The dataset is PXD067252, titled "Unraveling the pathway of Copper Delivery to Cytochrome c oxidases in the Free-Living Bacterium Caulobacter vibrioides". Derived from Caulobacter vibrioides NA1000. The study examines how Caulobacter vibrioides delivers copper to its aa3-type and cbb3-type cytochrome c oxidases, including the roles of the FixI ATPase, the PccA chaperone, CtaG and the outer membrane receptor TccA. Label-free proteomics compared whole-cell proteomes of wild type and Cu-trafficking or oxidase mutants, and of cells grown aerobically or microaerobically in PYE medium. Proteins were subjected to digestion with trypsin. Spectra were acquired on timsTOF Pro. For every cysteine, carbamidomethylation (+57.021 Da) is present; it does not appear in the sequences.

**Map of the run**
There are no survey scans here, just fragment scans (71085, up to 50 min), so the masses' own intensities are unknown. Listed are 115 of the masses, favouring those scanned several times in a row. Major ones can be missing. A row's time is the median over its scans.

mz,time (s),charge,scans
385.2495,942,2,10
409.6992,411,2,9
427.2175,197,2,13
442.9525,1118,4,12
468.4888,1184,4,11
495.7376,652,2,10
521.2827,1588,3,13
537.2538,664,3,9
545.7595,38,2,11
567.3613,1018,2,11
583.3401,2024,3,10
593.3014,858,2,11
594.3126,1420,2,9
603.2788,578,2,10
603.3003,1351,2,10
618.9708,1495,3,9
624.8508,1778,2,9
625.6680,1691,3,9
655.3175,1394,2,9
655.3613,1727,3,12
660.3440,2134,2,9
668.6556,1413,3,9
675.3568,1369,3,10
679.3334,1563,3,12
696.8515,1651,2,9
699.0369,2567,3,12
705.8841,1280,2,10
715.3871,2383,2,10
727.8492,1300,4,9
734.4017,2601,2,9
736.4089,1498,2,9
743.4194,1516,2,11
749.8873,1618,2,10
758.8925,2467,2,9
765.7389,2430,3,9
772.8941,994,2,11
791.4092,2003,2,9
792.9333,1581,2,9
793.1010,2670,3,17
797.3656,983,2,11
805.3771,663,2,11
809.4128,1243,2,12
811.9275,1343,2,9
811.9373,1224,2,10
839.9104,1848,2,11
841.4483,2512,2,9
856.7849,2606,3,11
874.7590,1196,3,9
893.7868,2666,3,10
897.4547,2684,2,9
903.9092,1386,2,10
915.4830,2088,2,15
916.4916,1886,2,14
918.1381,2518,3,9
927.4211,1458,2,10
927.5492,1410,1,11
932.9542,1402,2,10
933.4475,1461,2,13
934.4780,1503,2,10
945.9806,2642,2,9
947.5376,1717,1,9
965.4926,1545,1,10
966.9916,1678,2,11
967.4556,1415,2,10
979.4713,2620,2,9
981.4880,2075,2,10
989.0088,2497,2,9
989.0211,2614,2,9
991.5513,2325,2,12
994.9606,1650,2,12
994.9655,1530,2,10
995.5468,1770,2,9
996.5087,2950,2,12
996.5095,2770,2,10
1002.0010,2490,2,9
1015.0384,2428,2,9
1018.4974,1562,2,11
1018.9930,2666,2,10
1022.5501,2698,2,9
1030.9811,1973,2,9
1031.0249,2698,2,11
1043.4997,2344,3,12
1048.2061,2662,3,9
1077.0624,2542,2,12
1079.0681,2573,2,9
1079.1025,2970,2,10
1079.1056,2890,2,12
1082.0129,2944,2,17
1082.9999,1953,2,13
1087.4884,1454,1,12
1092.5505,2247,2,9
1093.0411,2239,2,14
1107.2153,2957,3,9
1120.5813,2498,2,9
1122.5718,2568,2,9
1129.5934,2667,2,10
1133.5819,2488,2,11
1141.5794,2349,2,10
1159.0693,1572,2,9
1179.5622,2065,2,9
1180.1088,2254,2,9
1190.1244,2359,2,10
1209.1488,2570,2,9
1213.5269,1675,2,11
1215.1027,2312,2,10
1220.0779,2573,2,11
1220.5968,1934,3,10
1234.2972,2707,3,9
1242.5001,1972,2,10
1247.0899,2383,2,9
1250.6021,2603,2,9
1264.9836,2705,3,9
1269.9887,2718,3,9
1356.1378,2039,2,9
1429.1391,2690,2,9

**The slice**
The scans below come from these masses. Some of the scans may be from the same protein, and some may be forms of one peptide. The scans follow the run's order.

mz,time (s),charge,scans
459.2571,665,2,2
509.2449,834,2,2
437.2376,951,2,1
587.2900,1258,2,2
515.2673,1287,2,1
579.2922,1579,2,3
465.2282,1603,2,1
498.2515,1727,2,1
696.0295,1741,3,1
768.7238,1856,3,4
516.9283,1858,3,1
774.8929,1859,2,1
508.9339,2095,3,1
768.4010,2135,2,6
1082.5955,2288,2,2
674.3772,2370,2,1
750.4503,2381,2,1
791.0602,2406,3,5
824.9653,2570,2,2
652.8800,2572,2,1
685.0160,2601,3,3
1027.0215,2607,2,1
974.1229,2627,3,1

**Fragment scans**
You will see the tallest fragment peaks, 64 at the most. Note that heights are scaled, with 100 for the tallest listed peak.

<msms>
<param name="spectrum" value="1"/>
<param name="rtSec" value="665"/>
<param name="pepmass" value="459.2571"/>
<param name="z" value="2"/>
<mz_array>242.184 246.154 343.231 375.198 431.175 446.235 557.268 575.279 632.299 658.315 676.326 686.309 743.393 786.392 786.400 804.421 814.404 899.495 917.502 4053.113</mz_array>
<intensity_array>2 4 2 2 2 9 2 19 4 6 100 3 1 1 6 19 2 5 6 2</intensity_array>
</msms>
What each peak is:
242.18,b2
246.15,y2
343.23,b3
375.20,y3
431.18,internal TEAE
446.24,y4
557.27,y5-18
575.28,y5
658.32,y6-18
676.33,y6
743.39,b7
786.40,y7-18
804.42,y7
917.50,precursor
Putative IDs:
1. LKTEAEAR - 0.99

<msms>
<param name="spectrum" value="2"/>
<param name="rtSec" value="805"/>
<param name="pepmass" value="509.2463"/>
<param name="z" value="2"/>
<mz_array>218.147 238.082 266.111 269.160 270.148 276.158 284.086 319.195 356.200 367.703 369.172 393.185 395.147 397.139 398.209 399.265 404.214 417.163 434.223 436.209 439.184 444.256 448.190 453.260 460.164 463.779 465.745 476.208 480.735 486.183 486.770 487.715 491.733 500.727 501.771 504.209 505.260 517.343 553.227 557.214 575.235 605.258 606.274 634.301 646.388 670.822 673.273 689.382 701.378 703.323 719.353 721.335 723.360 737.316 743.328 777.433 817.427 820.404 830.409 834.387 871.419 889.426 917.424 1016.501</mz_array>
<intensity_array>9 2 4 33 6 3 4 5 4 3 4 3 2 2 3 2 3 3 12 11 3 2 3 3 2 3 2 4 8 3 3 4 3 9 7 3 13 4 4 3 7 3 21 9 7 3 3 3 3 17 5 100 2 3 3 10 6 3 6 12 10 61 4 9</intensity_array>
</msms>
What each peak is:
218.15,y2
319.20,y3
417.16,internal EADT
434.22,y4
436.21,y9-18^2
480.74,y10^2
500.73,precursor-17^2
505.26,y5
634.30,y6
703.32,y7-18
721.34,y7
820.40,y8
871.42,y9-18
889.43,y9
Putative IDs:
1. GAS(-18.01)VSEADTAK - 0.90

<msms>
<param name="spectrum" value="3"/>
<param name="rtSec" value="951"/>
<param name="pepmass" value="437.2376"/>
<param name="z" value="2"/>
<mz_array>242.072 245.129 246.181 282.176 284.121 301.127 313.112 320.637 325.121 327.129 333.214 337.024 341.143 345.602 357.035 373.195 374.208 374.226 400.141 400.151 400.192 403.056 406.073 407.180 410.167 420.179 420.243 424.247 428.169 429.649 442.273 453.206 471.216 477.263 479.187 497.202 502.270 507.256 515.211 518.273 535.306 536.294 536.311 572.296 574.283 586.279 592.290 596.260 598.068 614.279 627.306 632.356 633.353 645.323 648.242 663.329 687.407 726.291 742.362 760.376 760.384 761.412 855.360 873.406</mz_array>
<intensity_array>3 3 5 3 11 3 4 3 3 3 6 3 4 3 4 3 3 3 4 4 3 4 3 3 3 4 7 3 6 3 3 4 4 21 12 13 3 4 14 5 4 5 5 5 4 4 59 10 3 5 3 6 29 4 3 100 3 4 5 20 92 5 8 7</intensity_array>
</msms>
What each peak is:
246.18,y2
282.18,b3
284.12,internal PAD
333.21,y3
341.14,internal PADG
420.24,y4
477.26,y5
515.21,internal PADGSS
574.28,y6-18
592.29,y6
645.32,y7-18
663.33,y7
742.36,y8-18
760.38,y8
Putative IDs:
1. LPADGSSVK - 0.99

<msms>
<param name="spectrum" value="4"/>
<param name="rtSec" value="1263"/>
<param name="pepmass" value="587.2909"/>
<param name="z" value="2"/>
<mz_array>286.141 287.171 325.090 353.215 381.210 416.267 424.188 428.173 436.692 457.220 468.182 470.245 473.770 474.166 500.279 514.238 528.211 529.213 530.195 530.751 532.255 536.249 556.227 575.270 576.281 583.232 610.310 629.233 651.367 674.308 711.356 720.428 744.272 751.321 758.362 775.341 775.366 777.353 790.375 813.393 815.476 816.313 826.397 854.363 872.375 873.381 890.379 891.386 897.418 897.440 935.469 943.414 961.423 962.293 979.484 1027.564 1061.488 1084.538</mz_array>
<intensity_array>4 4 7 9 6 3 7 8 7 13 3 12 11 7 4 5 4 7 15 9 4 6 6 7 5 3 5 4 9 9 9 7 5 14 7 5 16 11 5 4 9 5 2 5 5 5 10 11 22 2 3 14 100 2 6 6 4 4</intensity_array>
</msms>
What each peak is:
286.14,internal VAD
381.21,b4-18
436.69,y7-18^2
470.25,y3
500.28,b5
514.24,b9^2
530.75,y9^2
610.31,y5-64
674.31,y5
711.36,y6-64
775.37,y6
872.38,y7-18
873.38,y7-18 isotope
890.38,y7
891.39,y7 isotope
897.42,y8-64
943.41,y8-18
961.42,y8
Putative IDs:
1. LVADTGM(+15.99)HWK - 0.99

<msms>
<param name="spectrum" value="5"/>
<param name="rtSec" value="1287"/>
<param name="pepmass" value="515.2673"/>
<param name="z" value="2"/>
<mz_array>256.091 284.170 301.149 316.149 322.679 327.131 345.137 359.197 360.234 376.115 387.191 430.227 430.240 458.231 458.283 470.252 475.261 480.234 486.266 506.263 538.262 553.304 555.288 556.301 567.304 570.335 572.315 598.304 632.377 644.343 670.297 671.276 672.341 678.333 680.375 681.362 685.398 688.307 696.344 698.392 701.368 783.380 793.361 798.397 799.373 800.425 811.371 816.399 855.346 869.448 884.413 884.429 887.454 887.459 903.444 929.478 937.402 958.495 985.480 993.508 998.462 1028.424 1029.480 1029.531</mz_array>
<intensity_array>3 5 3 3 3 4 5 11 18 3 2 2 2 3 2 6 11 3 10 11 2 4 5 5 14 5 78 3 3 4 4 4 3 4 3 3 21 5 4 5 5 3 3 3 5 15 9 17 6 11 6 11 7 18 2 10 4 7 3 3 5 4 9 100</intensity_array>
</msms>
What each peak is:
301.15,internal DGK
316.15,internal SDL
327.13,b4-18
345.14,b4
360.23,y3
430.23,a5
458.23,b5
475.26,y4
506.26,precursor-18^2
572.32,y5
670.30,b7
685.40,y6
800.43,y7
869.45,y8-18
887.46,y8
958.50,y9
1029.53,precursor
Putative IDs:
1. AASDLPDGKR - 0.99

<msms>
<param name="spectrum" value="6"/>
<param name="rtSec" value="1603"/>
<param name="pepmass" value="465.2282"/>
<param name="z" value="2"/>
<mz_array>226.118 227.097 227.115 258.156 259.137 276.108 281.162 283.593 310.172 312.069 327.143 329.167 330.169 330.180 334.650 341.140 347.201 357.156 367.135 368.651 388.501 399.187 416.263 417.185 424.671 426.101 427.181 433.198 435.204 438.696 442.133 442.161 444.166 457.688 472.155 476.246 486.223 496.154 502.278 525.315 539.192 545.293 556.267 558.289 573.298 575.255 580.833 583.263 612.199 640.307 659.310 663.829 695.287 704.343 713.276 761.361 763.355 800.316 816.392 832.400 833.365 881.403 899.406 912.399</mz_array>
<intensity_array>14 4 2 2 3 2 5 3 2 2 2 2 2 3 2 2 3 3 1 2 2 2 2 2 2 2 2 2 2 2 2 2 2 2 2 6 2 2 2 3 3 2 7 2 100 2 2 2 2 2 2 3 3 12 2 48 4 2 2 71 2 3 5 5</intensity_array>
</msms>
What each peak is:
226.12,b3
258.16,y2-18
259.14,y2-17
330.18,y3-17
347.20,y3
357.16,b4
399.19,internal PEAT
476.25,y4
556.27,y5-17
573.30,y5
583.26,b6
704.34,y6
761.36,y7
832.40,y8
Putative IDs:
1. PAGMPEATR - 0.99

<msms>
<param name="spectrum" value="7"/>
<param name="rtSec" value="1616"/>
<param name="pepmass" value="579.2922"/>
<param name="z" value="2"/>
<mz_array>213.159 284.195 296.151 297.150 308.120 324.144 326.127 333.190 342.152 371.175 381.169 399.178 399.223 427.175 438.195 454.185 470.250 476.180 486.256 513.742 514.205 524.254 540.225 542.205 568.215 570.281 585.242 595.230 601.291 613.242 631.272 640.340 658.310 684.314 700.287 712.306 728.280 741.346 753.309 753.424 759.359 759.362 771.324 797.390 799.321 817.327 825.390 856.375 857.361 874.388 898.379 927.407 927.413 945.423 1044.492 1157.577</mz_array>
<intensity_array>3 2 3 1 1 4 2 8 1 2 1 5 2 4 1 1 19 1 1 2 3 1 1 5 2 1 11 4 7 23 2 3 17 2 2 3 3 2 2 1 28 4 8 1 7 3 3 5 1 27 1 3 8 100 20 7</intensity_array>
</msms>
Against scan 4, this peptide measures about 16.00 Da lighter. The peaks in common include scan 4's y3. Moved by the same mass: scan 4's y5 to 658.31, y6 to 759.36, y7 to 874.39, y8 to 945.42.
What each peak is:
213.16,b2
284.20,b3
296.15,internal HW-28
324.14,internal HW
326.13,internal GMH
333.19,y2
371.18,y6-18^2
399.22,b4
427.18,internal TGMH
470.25,y3
513.74,y9-18^2
570.28,precursor-18^2
601.29,y4
658.31,y5
741.35,y6-18
759.36,y6
825.39,b8
856.38,y7-18
857.36,y7-17
874.39,y7
927.41,y8-18
945.42,y8
1044.49,y9
1157.58,precursor
Putative IDs:
1. LVADTGMHWK - 0.99

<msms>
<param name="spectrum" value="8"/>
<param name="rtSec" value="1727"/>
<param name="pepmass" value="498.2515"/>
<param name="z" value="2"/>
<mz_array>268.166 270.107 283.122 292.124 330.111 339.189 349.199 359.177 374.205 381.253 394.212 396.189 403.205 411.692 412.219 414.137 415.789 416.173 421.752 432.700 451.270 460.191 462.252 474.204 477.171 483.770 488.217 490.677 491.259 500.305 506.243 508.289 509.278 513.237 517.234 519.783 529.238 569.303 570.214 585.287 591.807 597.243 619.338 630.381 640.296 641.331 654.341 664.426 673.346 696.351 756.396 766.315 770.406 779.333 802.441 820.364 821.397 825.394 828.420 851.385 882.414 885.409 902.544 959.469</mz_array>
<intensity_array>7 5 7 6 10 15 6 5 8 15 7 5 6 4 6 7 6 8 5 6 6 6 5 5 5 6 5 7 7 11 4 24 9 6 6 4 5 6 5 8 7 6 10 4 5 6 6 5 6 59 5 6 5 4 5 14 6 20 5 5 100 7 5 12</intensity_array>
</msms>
What each peak is:
359.18,internal GMGI
432.70,y8-18^2
451.27,y3
488.22,b5
491.26,y4-17
508.29,y4
696.35,y6
821.40,b8
825.39,y7
882.41,y8
Putative IDs:
1. LGEGMGIYR - 0.99

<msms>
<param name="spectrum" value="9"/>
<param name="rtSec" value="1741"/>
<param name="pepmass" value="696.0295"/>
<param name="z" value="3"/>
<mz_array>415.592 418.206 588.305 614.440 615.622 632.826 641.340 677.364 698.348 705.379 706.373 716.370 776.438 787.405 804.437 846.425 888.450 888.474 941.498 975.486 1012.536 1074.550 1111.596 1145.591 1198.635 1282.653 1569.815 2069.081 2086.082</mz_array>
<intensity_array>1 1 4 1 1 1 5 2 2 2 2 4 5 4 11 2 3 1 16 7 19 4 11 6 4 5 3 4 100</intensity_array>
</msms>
What each peak is:
418.21,y3
588.31,y5
632.83,y12-18^2
641.34,b13-18^2
716.37,y6
776.44,a8
787.41,y7
804.44,b8
888.45,y8
941.50,b9
975.49,y9
1012.54,b10
1074.55,y10
1111.60,b11
1145.59,y11
1198.64,b12
1282.65,y12
1569.82,b16
2086.08,precursor
Putative IDs:
1. RGVSTGFVHAVSTAQAVQDR - 0.99

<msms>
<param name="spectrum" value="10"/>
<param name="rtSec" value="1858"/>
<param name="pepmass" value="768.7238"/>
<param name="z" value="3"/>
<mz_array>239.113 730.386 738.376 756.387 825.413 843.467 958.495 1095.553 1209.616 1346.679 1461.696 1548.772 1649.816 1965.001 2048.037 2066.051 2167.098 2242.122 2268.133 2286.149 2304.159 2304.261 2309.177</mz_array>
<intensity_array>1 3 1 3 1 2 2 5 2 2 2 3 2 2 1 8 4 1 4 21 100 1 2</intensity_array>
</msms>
What each peak is:
239.11,b2
730.39,y7
738.38,b7-18
756.39,b7
825.41,y15^2
843.47,y8
958.50,y9
1095.55,y10
1209.62,b11
1346.68,b12
1461.70,b13
1548.77,y14
1649.82,y15
1965.00,y18
2048.04,y19-18
2066.05,y19
2167.10,y20
2304.16,precursor
Putative IDs:
1. HTTTTLTPDQIHDIGQAEVAR - 0.90

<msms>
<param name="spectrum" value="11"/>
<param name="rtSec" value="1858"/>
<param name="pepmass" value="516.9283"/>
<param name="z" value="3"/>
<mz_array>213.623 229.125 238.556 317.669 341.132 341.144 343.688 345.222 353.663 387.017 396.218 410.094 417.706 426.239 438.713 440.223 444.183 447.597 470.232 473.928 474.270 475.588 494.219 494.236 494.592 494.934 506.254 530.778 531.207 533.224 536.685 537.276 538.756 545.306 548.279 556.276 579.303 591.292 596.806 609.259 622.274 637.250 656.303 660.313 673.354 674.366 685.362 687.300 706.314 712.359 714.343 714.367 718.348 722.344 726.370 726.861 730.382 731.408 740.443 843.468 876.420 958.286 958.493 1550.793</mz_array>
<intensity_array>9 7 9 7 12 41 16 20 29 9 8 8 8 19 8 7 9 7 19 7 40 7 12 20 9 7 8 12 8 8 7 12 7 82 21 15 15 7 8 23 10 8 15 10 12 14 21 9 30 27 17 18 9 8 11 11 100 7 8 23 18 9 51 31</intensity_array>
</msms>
Compared with scan 10, this peptide measures about 755.39 Da lighter. The peaks in common include scan 10's y7, y8 and y9. Shifted by that mass: that scan's b12 to 591.29 (b5 here), b13 to 706.31 (b6 here).
What each peak is:
229.13,y4-17^2
341.14,b3
345.22,y3
353.66,b6^2
438.71,b8^2
474.27,y4
494.24,b9-17^2
545.31,y5
548.28,y10^2
591.29,b5
673.35,y6
706.31,b6
726.37,y13^2
730.38,y7
843.47,y8
876.42,b8
958.49,y9
Putative IDs:
1. PDQIHDIGQAEVAR - 0.99

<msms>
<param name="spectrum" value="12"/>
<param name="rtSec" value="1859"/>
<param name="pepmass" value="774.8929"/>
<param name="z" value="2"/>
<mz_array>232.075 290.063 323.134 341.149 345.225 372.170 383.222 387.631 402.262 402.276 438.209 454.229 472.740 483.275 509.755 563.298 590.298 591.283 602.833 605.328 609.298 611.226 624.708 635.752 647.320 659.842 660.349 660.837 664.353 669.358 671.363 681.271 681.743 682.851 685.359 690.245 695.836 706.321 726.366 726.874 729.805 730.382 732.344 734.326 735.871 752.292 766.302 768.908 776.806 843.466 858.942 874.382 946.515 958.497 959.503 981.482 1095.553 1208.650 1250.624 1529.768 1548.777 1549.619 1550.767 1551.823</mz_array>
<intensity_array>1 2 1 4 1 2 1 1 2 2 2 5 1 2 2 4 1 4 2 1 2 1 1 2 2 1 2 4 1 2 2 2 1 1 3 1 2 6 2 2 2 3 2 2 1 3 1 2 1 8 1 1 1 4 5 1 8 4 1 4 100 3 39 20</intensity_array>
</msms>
The same neutral mass as scan 11, at another charge and at about the same time. Recurring here: scan 11's b3, b5, b6, y3, y7, y8, y9 and y13^2.
What each peak is:
323.13,b3-18
341.15,b3
345.23,y3
454.23,b4
591.28,b5
659.84,y12-18^2
660.35,y12-17^2
706.32,b6
726.37,y13^2
726.87,y13^2 isotope
730.38,y7
843.47,y8
958.50,y9
959.50,y9 isotope
1095.55,y10
1208.65,y11
1548.78,precursor
Putative IDs:
1. PDQIHDIGQAEVAR - 0.99

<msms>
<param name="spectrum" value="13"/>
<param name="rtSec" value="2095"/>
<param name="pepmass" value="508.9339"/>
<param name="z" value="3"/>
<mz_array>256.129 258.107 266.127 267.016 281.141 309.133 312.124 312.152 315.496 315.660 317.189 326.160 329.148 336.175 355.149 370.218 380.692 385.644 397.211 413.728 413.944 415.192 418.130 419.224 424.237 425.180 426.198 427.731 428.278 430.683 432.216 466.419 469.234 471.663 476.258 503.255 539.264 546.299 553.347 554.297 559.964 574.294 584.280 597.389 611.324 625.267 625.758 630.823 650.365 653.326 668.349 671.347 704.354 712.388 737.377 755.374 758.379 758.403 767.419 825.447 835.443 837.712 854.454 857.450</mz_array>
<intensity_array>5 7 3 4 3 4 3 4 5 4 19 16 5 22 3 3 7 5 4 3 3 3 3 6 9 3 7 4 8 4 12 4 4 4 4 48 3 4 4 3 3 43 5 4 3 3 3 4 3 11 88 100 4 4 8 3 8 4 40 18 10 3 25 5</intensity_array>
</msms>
What each peak is:
256.13,internal SPA
258.11,internal AAD
312.15,internal PDV
317.19,y3
326.16,b2-17
329.15,internal AADA
336.18,y7^2
415.19,y4-17
419.22,b7-17^2
426.20,internal PAADA
427.73,b7^2
428.28,a3
432.22,y4
476.26,b8^2
503.26,y5
574.29,y6
653.33,y7-18
668.35,b5
671.35,y7
758.38,y8
767.42,b6
854.45,b7
857.45,y9
Putative IDs:
1. WRLPDVSPAADAAR - 0.99

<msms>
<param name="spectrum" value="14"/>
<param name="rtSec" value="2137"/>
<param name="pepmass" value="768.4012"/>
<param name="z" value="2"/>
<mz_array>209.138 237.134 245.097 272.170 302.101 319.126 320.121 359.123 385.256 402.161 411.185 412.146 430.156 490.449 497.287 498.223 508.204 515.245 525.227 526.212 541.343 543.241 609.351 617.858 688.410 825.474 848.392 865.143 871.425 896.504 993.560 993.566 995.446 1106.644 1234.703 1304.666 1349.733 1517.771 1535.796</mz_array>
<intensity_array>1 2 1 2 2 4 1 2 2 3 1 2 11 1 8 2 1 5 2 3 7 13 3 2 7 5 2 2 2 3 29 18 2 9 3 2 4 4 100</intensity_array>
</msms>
What each peak is:
272.17,y2
302.10,b3
385.26,y3
402.16,a4
412.15,b4-18
430.16,b4
497.29,y9^2
498.22,b9^2
515.25,a5
525.23,b5-18
526.21,b5-17
541.34,y5
543.24,b5
609.35,y11-17^2
617.86,y11^2
688.41,y6
825.47,y7
848.39,b8
896.50,y8
993.56,y9
995.45,b9
1106.64,y10
1234.70,y11
1349.73,y12
1535.80,precursor
Putative IDs:
1. ADDQLPAHFGVLPR - 0.99

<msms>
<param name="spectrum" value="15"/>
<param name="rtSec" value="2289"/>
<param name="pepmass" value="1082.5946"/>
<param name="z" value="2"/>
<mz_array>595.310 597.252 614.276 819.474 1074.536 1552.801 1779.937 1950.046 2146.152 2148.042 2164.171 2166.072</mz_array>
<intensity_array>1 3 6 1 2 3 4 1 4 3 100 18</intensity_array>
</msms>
What each peak is:
819.47,b8
1074.54,y10
1552.80,y15-17
1779.94,y17
1950.05,y19
2164.17,precursor
Putative IDs:
1. TLGLPIHSVTAATNSNDILAR - 0.60

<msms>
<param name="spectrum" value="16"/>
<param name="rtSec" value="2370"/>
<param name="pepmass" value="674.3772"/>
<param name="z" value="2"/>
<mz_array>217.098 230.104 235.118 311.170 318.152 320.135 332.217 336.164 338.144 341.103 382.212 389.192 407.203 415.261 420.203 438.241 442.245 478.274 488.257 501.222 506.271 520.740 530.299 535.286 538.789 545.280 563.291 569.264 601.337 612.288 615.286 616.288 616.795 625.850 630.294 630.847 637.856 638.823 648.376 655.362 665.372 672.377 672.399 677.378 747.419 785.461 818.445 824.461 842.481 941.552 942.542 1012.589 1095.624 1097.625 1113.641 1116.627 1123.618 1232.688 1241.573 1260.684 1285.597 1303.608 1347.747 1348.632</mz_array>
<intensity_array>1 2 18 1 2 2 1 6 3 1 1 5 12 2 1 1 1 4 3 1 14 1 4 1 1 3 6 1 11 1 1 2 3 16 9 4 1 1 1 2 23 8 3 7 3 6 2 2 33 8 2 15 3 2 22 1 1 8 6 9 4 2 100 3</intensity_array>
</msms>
What each peak is:
235.12,b2
318.15,b3-18
336.16,b3
389.19,b4-18
407.20,b4
442.25,y4-17
478.27,a5
488.26,b5-18
506.27,b5
530.30,y5
545.28,b6-18
563.29,b6
601.34,y6
625.85,y13^2
665.37,precursor-18^2
672.38,y7
747.42,b8
785.46,y8
818.45,b9
842.48,y9
941.55,y10
1012.59,y11
1095.62,y12-18
1113.64,y12
1232.69,y13-18
1347.75,precursor
Putative IDs:
1. PHTAVGLAAAQGVR - 0.99

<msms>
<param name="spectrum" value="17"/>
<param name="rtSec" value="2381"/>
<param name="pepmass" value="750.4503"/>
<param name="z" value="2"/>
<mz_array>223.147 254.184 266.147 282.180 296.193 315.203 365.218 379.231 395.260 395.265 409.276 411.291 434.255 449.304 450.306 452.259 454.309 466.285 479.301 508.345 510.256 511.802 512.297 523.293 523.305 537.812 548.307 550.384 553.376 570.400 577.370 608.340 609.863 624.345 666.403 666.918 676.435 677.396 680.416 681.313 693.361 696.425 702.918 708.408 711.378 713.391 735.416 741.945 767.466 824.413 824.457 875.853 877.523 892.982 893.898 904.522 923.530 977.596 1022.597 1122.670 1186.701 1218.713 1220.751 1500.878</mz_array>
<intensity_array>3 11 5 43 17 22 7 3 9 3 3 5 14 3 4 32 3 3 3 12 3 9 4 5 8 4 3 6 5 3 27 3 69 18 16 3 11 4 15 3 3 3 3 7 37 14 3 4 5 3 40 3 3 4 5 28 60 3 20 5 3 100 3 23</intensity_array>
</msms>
What each peak is:
254.18,a3
282.18,b3
296.19,internal PVV
315.20,y3
379.23,b4
395.27,internal PVVV
452.26,y4
508.35,internal PVVVL
511.80,y10^2
523.29,y5
577.37,b6
609.86,y12^2
624.35,y6
666.40,y13^2
676.44,b7
677.40,b14^2
693.36,y7-18
711.38,y7
741.95,precursor-17^2
824.46,y8
923.53,y9
977.60,b10
1022.60,y10
1218.71,y12
Putative IDs:
1. PAIPVVVLSTAHPAK - 0.99

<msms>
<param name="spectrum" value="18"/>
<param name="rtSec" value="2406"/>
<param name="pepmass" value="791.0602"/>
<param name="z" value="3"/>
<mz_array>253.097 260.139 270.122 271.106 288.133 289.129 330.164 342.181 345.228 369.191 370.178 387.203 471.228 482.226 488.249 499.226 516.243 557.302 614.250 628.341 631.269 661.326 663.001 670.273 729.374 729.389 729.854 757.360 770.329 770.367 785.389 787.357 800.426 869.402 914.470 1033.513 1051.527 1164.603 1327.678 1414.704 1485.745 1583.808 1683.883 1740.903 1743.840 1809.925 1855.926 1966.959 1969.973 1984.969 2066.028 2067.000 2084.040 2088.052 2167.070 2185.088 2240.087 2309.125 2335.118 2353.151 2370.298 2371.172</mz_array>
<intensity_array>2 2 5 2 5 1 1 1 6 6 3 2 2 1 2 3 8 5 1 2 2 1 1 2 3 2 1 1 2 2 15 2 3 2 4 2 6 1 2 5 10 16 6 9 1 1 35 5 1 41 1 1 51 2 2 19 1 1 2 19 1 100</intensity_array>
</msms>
What each peak is: -
Putative IDs: unknown
Some peaks fit a peptide that may have been co-isolated: WTVENGVVASYIHNATAPDLGR/3 at m/z 790.73, with b2 288.13, y3 345.23, b3 387.20, b4 516.24, y5 557.30, y6 628.34, y7 729.39, y8 800.43, y9 914.47, y10 1051.53, y12 1327.68, y13 1414.70, y14 1485.75, y16 1683.88, y17 1740.90

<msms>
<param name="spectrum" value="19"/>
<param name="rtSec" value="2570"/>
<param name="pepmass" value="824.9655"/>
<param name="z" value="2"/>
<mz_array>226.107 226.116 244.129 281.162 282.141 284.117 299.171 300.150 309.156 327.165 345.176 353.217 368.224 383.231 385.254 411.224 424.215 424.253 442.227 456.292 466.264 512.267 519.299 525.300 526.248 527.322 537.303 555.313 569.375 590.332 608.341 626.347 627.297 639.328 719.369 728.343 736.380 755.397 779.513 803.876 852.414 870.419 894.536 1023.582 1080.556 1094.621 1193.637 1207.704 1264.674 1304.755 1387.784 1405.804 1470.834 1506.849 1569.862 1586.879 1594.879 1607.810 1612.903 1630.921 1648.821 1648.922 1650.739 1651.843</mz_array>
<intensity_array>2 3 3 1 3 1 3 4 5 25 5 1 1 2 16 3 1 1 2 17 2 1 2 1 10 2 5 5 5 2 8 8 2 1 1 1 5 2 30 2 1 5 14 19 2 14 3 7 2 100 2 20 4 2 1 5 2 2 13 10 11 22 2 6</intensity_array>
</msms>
What each peak is:
226.12,b3-18
244.13,b3
327.17,b4-18
345.18,b4
383.23,internal TPLA
385.25,y3
411.22,internal PLAE
424.22,b5-18
442.23,b5
456.29,y4
526.25,internal PLAED
527.32,a6
537.30,b6-18
555.31,b6
569.38,y5
608.34,b7-18
626.35,b7
755.40,b8
779.51,y7
852.41,b9-18
870.42,b9
894.54,y8
1023.58,y9
1080.56,b11
1094.62,y10
1193.64,b12
1207.70,y11
1264.67,b13
1304.76,y12
1387.78,y13-18
1405.80,y13
1506.85,y14
1648.92,precursor
Putative IDs:
1. AATTPLAEDPLLAPLR - 0.99

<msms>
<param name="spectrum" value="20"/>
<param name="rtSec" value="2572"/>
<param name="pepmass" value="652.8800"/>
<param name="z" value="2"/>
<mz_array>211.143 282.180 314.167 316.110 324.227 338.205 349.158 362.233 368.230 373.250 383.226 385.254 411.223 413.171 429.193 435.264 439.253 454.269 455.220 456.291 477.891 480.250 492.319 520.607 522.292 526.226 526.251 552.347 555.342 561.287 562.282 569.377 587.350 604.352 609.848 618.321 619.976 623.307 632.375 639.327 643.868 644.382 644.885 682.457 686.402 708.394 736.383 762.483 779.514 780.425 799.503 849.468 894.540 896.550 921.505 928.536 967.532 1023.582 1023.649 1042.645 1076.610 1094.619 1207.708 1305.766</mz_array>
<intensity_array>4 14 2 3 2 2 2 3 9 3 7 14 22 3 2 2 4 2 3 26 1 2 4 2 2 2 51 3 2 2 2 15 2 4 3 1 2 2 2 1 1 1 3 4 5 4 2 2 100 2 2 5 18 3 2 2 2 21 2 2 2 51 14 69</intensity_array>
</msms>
Relative to scan 19, this peptide measures about 344.17 Da lighter. The peaks in common include that scan's y3, y4, y5, y7, y8, y9, y10 and y11. Moved by the same mass: scan 19's b6 to 211.14 (b2 here), b7 to 282.18 (b3 here), b8 to 411.22 (b4 here), b9 to 526.25 (b5 here), b11 to 736.38 (b7 here).
What each peak is:
211.14,b2
282.18,b3
314.17,internal LAE
324.23,internal PLL
368.23,y3-17
383.23,a4
385.25,y3
411.22,b4
439.25,y8-17^2
456.29,y4
492.32,internal PLLAP
526.25,b5
552.35,y5-17
569.38,y5
604.35,y11^2
623.31,b6
643.87,precursor-18^2
682.46,y6
708.39,a7
736.38,b7
762.48,y7-17
779.51,y7
849.47,b8
894.54,y8
1023.58,y9
1076.61,y10-18
1094.62,y10
1207.71,y11
Putative IDs:
1. PLAEDPLLAPLR - 0.99

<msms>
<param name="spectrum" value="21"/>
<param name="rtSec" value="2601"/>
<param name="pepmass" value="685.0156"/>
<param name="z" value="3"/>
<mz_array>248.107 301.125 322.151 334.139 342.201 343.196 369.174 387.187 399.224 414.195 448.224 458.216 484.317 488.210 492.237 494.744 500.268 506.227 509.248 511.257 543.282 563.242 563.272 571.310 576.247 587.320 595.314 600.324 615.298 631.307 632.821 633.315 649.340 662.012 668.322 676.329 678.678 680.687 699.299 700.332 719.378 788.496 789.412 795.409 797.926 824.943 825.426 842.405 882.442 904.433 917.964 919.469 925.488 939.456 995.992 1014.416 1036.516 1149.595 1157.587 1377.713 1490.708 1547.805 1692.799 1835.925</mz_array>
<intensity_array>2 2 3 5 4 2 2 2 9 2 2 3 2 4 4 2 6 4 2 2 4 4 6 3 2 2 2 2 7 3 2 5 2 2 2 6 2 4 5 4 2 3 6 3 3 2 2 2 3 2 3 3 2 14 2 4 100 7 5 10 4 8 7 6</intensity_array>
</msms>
What each peak is:
334.14,internal FAD
342.20,internal LLD
387.19,internal DTGL
399.22,internal GLLD
488.21,b5-18
492.24,y3
506.23,b5
563.24,b6
563.27,y4
632.82,y11^2
676.33,b7
700.33,y5
789.41,b8
824.94,y15^2
842.41,y7
882.44,y16^2
904.43,b9
917.96,y17^2
939.46,y8
1036.52,y9
1149.60,y10
1377.71,y12
1547.81,y14
Putative IDs:
1. AFADTGLLDIPPAAHAWMR - 0.99

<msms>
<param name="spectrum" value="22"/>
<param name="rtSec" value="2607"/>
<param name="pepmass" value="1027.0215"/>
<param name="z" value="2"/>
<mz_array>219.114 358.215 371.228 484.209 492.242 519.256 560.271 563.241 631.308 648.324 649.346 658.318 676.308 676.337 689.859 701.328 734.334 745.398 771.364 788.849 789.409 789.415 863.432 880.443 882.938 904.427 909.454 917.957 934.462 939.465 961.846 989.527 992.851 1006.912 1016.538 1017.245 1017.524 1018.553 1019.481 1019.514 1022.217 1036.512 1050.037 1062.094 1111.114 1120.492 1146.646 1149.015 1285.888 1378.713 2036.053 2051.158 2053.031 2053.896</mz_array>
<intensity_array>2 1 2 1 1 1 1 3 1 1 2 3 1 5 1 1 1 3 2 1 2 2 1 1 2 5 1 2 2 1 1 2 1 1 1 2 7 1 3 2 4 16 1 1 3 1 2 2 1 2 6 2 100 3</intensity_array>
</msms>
Same neutral mass as scan 21, in a different charge state and at about the same time. Shared peaks include that scan's b6, b7, b8, b9, y3, y8, y9 and y17^2.
What each peak is:
219.11,b2
492.24,y3
563.24,b6
658.32,b7-18
676.34,b7
771.36,y6
789.42,b8
904.43,b9
909.45,y17-17^2
917.96,y17^2
939.47,y8
989.53,a10
1017.52,b10
1019.48,y9-17
1036.51,y9
2053.03,precursor
Putative IDs:
1. AFADTGLLDIPPAAHAWMR - 0.99

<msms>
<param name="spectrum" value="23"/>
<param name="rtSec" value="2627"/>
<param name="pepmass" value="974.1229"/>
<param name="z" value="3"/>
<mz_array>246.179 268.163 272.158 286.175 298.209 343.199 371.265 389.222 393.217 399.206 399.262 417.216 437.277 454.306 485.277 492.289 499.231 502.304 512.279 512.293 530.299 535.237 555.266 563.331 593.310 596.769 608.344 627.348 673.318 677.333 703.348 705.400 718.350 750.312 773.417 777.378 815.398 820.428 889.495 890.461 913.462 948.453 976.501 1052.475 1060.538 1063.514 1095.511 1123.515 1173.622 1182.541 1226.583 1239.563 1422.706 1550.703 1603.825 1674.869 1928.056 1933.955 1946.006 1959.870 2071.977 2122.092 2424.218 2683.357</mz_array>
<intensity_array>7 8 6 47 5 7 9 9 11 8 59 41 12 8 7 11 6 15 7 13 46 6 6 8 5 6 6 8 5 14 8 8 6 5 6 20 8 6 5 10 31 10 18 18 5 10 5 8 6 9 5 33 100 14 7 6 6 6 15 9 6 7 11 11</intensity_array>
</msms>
What each peak is:
246.18,y2
417.22,y7^2
750.31,b7-18
815.40,y7-18
948.45,y8
1052.48,b10
1095.51,y9
1123.52,b11
1182.54,y10
1239.56,y11
1550.70,b15-18
Putative IDs:
1. FMTTATDANVACVSVLGSFDDCQAIVK - 0.90

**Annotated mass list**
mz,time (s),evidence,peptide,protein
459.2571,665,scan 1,LKTEAEAR,Conserved hypothetical cytosolic protein (A0A0H3C8N6)
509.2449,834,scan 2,GAS(-18.01)VSEADTAK,Threonine synthase (A0A0H3CCG0)
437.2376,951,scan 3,LPADGSSVK,Threonine synthase (A0A0H3CCG0)
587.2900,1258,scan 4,LVADTGM(+15.99)HWK,Conserved hypothetical cytosolic protein (A0A0H3C8N6)
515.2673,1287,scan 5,AASDLPDGKR,Conserved hypothetical cytosolic protein (A0A0H3C8N6)
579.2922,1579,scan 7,LVADTGMHWK,Conserved hypothetical cytosolic protein (A0A0H3C8N6)
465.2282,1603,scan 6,PAGMPEATR,Conserved hypothetical cytosolic protein (A0A0H3C8N6)
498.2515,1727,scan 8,LGEGMGIYR,Conserved hypothetical cytosolic protein (A0A0H3C8N6)
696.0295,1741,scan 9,RGVSTGFVHAVSTAQAVQDR,Conserved hypothetical cytosolic protein (A0A0H3C8N6)
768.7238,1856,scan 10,HTTTTLTPDQIHDIGQAEVAR,Conserved hypothetical cytosolic protein (A0A0H3C8N6)
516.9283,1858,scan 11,PDQIHDIGQAEVAR,Conserved hypothetical cytosolic protein (A0A0H3C8N6)
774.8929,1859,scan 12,PDQIHDIGQAEVAR,Conserved hypothetical cytosolic protein (A0A0H3C8N6)
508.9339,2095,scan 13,WRLPDVSPAADAAR,Conserved hypothetical cytosolic protein (A0A0H3C8N6)
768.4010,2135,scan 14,ADDQLPAHFGVLPR,Conserved hypothetical cytosolic protein (A0A0H3C8N6)
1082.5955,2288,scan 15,TLGLPIHSVTAATNSNDILAR (uncertain),"Threonine synthase (A0A0H3CCG0), if the peptide is right"
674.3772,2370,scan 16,PHTAVGLAAAQGVR,Threonine synthase (A0A0H3CCG0)
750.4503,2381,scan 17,PAIPVVVLSTAHPAK,Threonine synthase (A0A0H3CCG0)
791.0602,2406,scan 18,not assigned,-
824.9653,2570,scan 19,AATTPLAEDPLLAPLR,Conserved hypothetical cytosolic protein (A0A0H3C8N6)
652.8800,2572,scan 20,PLAEDPLLAPLR,Conserved hypothetical cytosolic protein (A0A0H3C8N6)
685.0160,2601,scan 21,AFADTGLLDIPPAAHAWMR,Threonine synthase (A0A0H3CCG0)
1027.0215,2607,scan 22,AFADTGLLDIPPAAHAWMR,Threonine synthase (A0A0H3CCG0)
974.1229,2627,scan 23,FMTTATDANVACVSVLGSFDDCQAIVK,Threonine synthase (A0A0H3CCG0)

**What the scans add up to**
- Scans 1, 4, 5, 6, 7, 8, 9, 10, 11, 12, 13, 14, 19 and 20: 12 peptides of Conserved hypothetical cytosolic protein (CCNA_01109, A0A0H3C8N6). These scans cover residues 59-72, 141-148, 170-189, 193-208, 211-219, 258-267, 276-296, 346-359, 456-464 and 483-492 of its 596 residues.
- Scans 2, 3, 16, 17, 21, 22 and 23: 6 peptides of Threonine synthase (CCNA_03510, A0A0H3CCG0). These scans cover residues 176-202, 337-355, 360-370, 385-398, 401-415 and 447-455 of its 465 residues. Scan 15 may belong here too.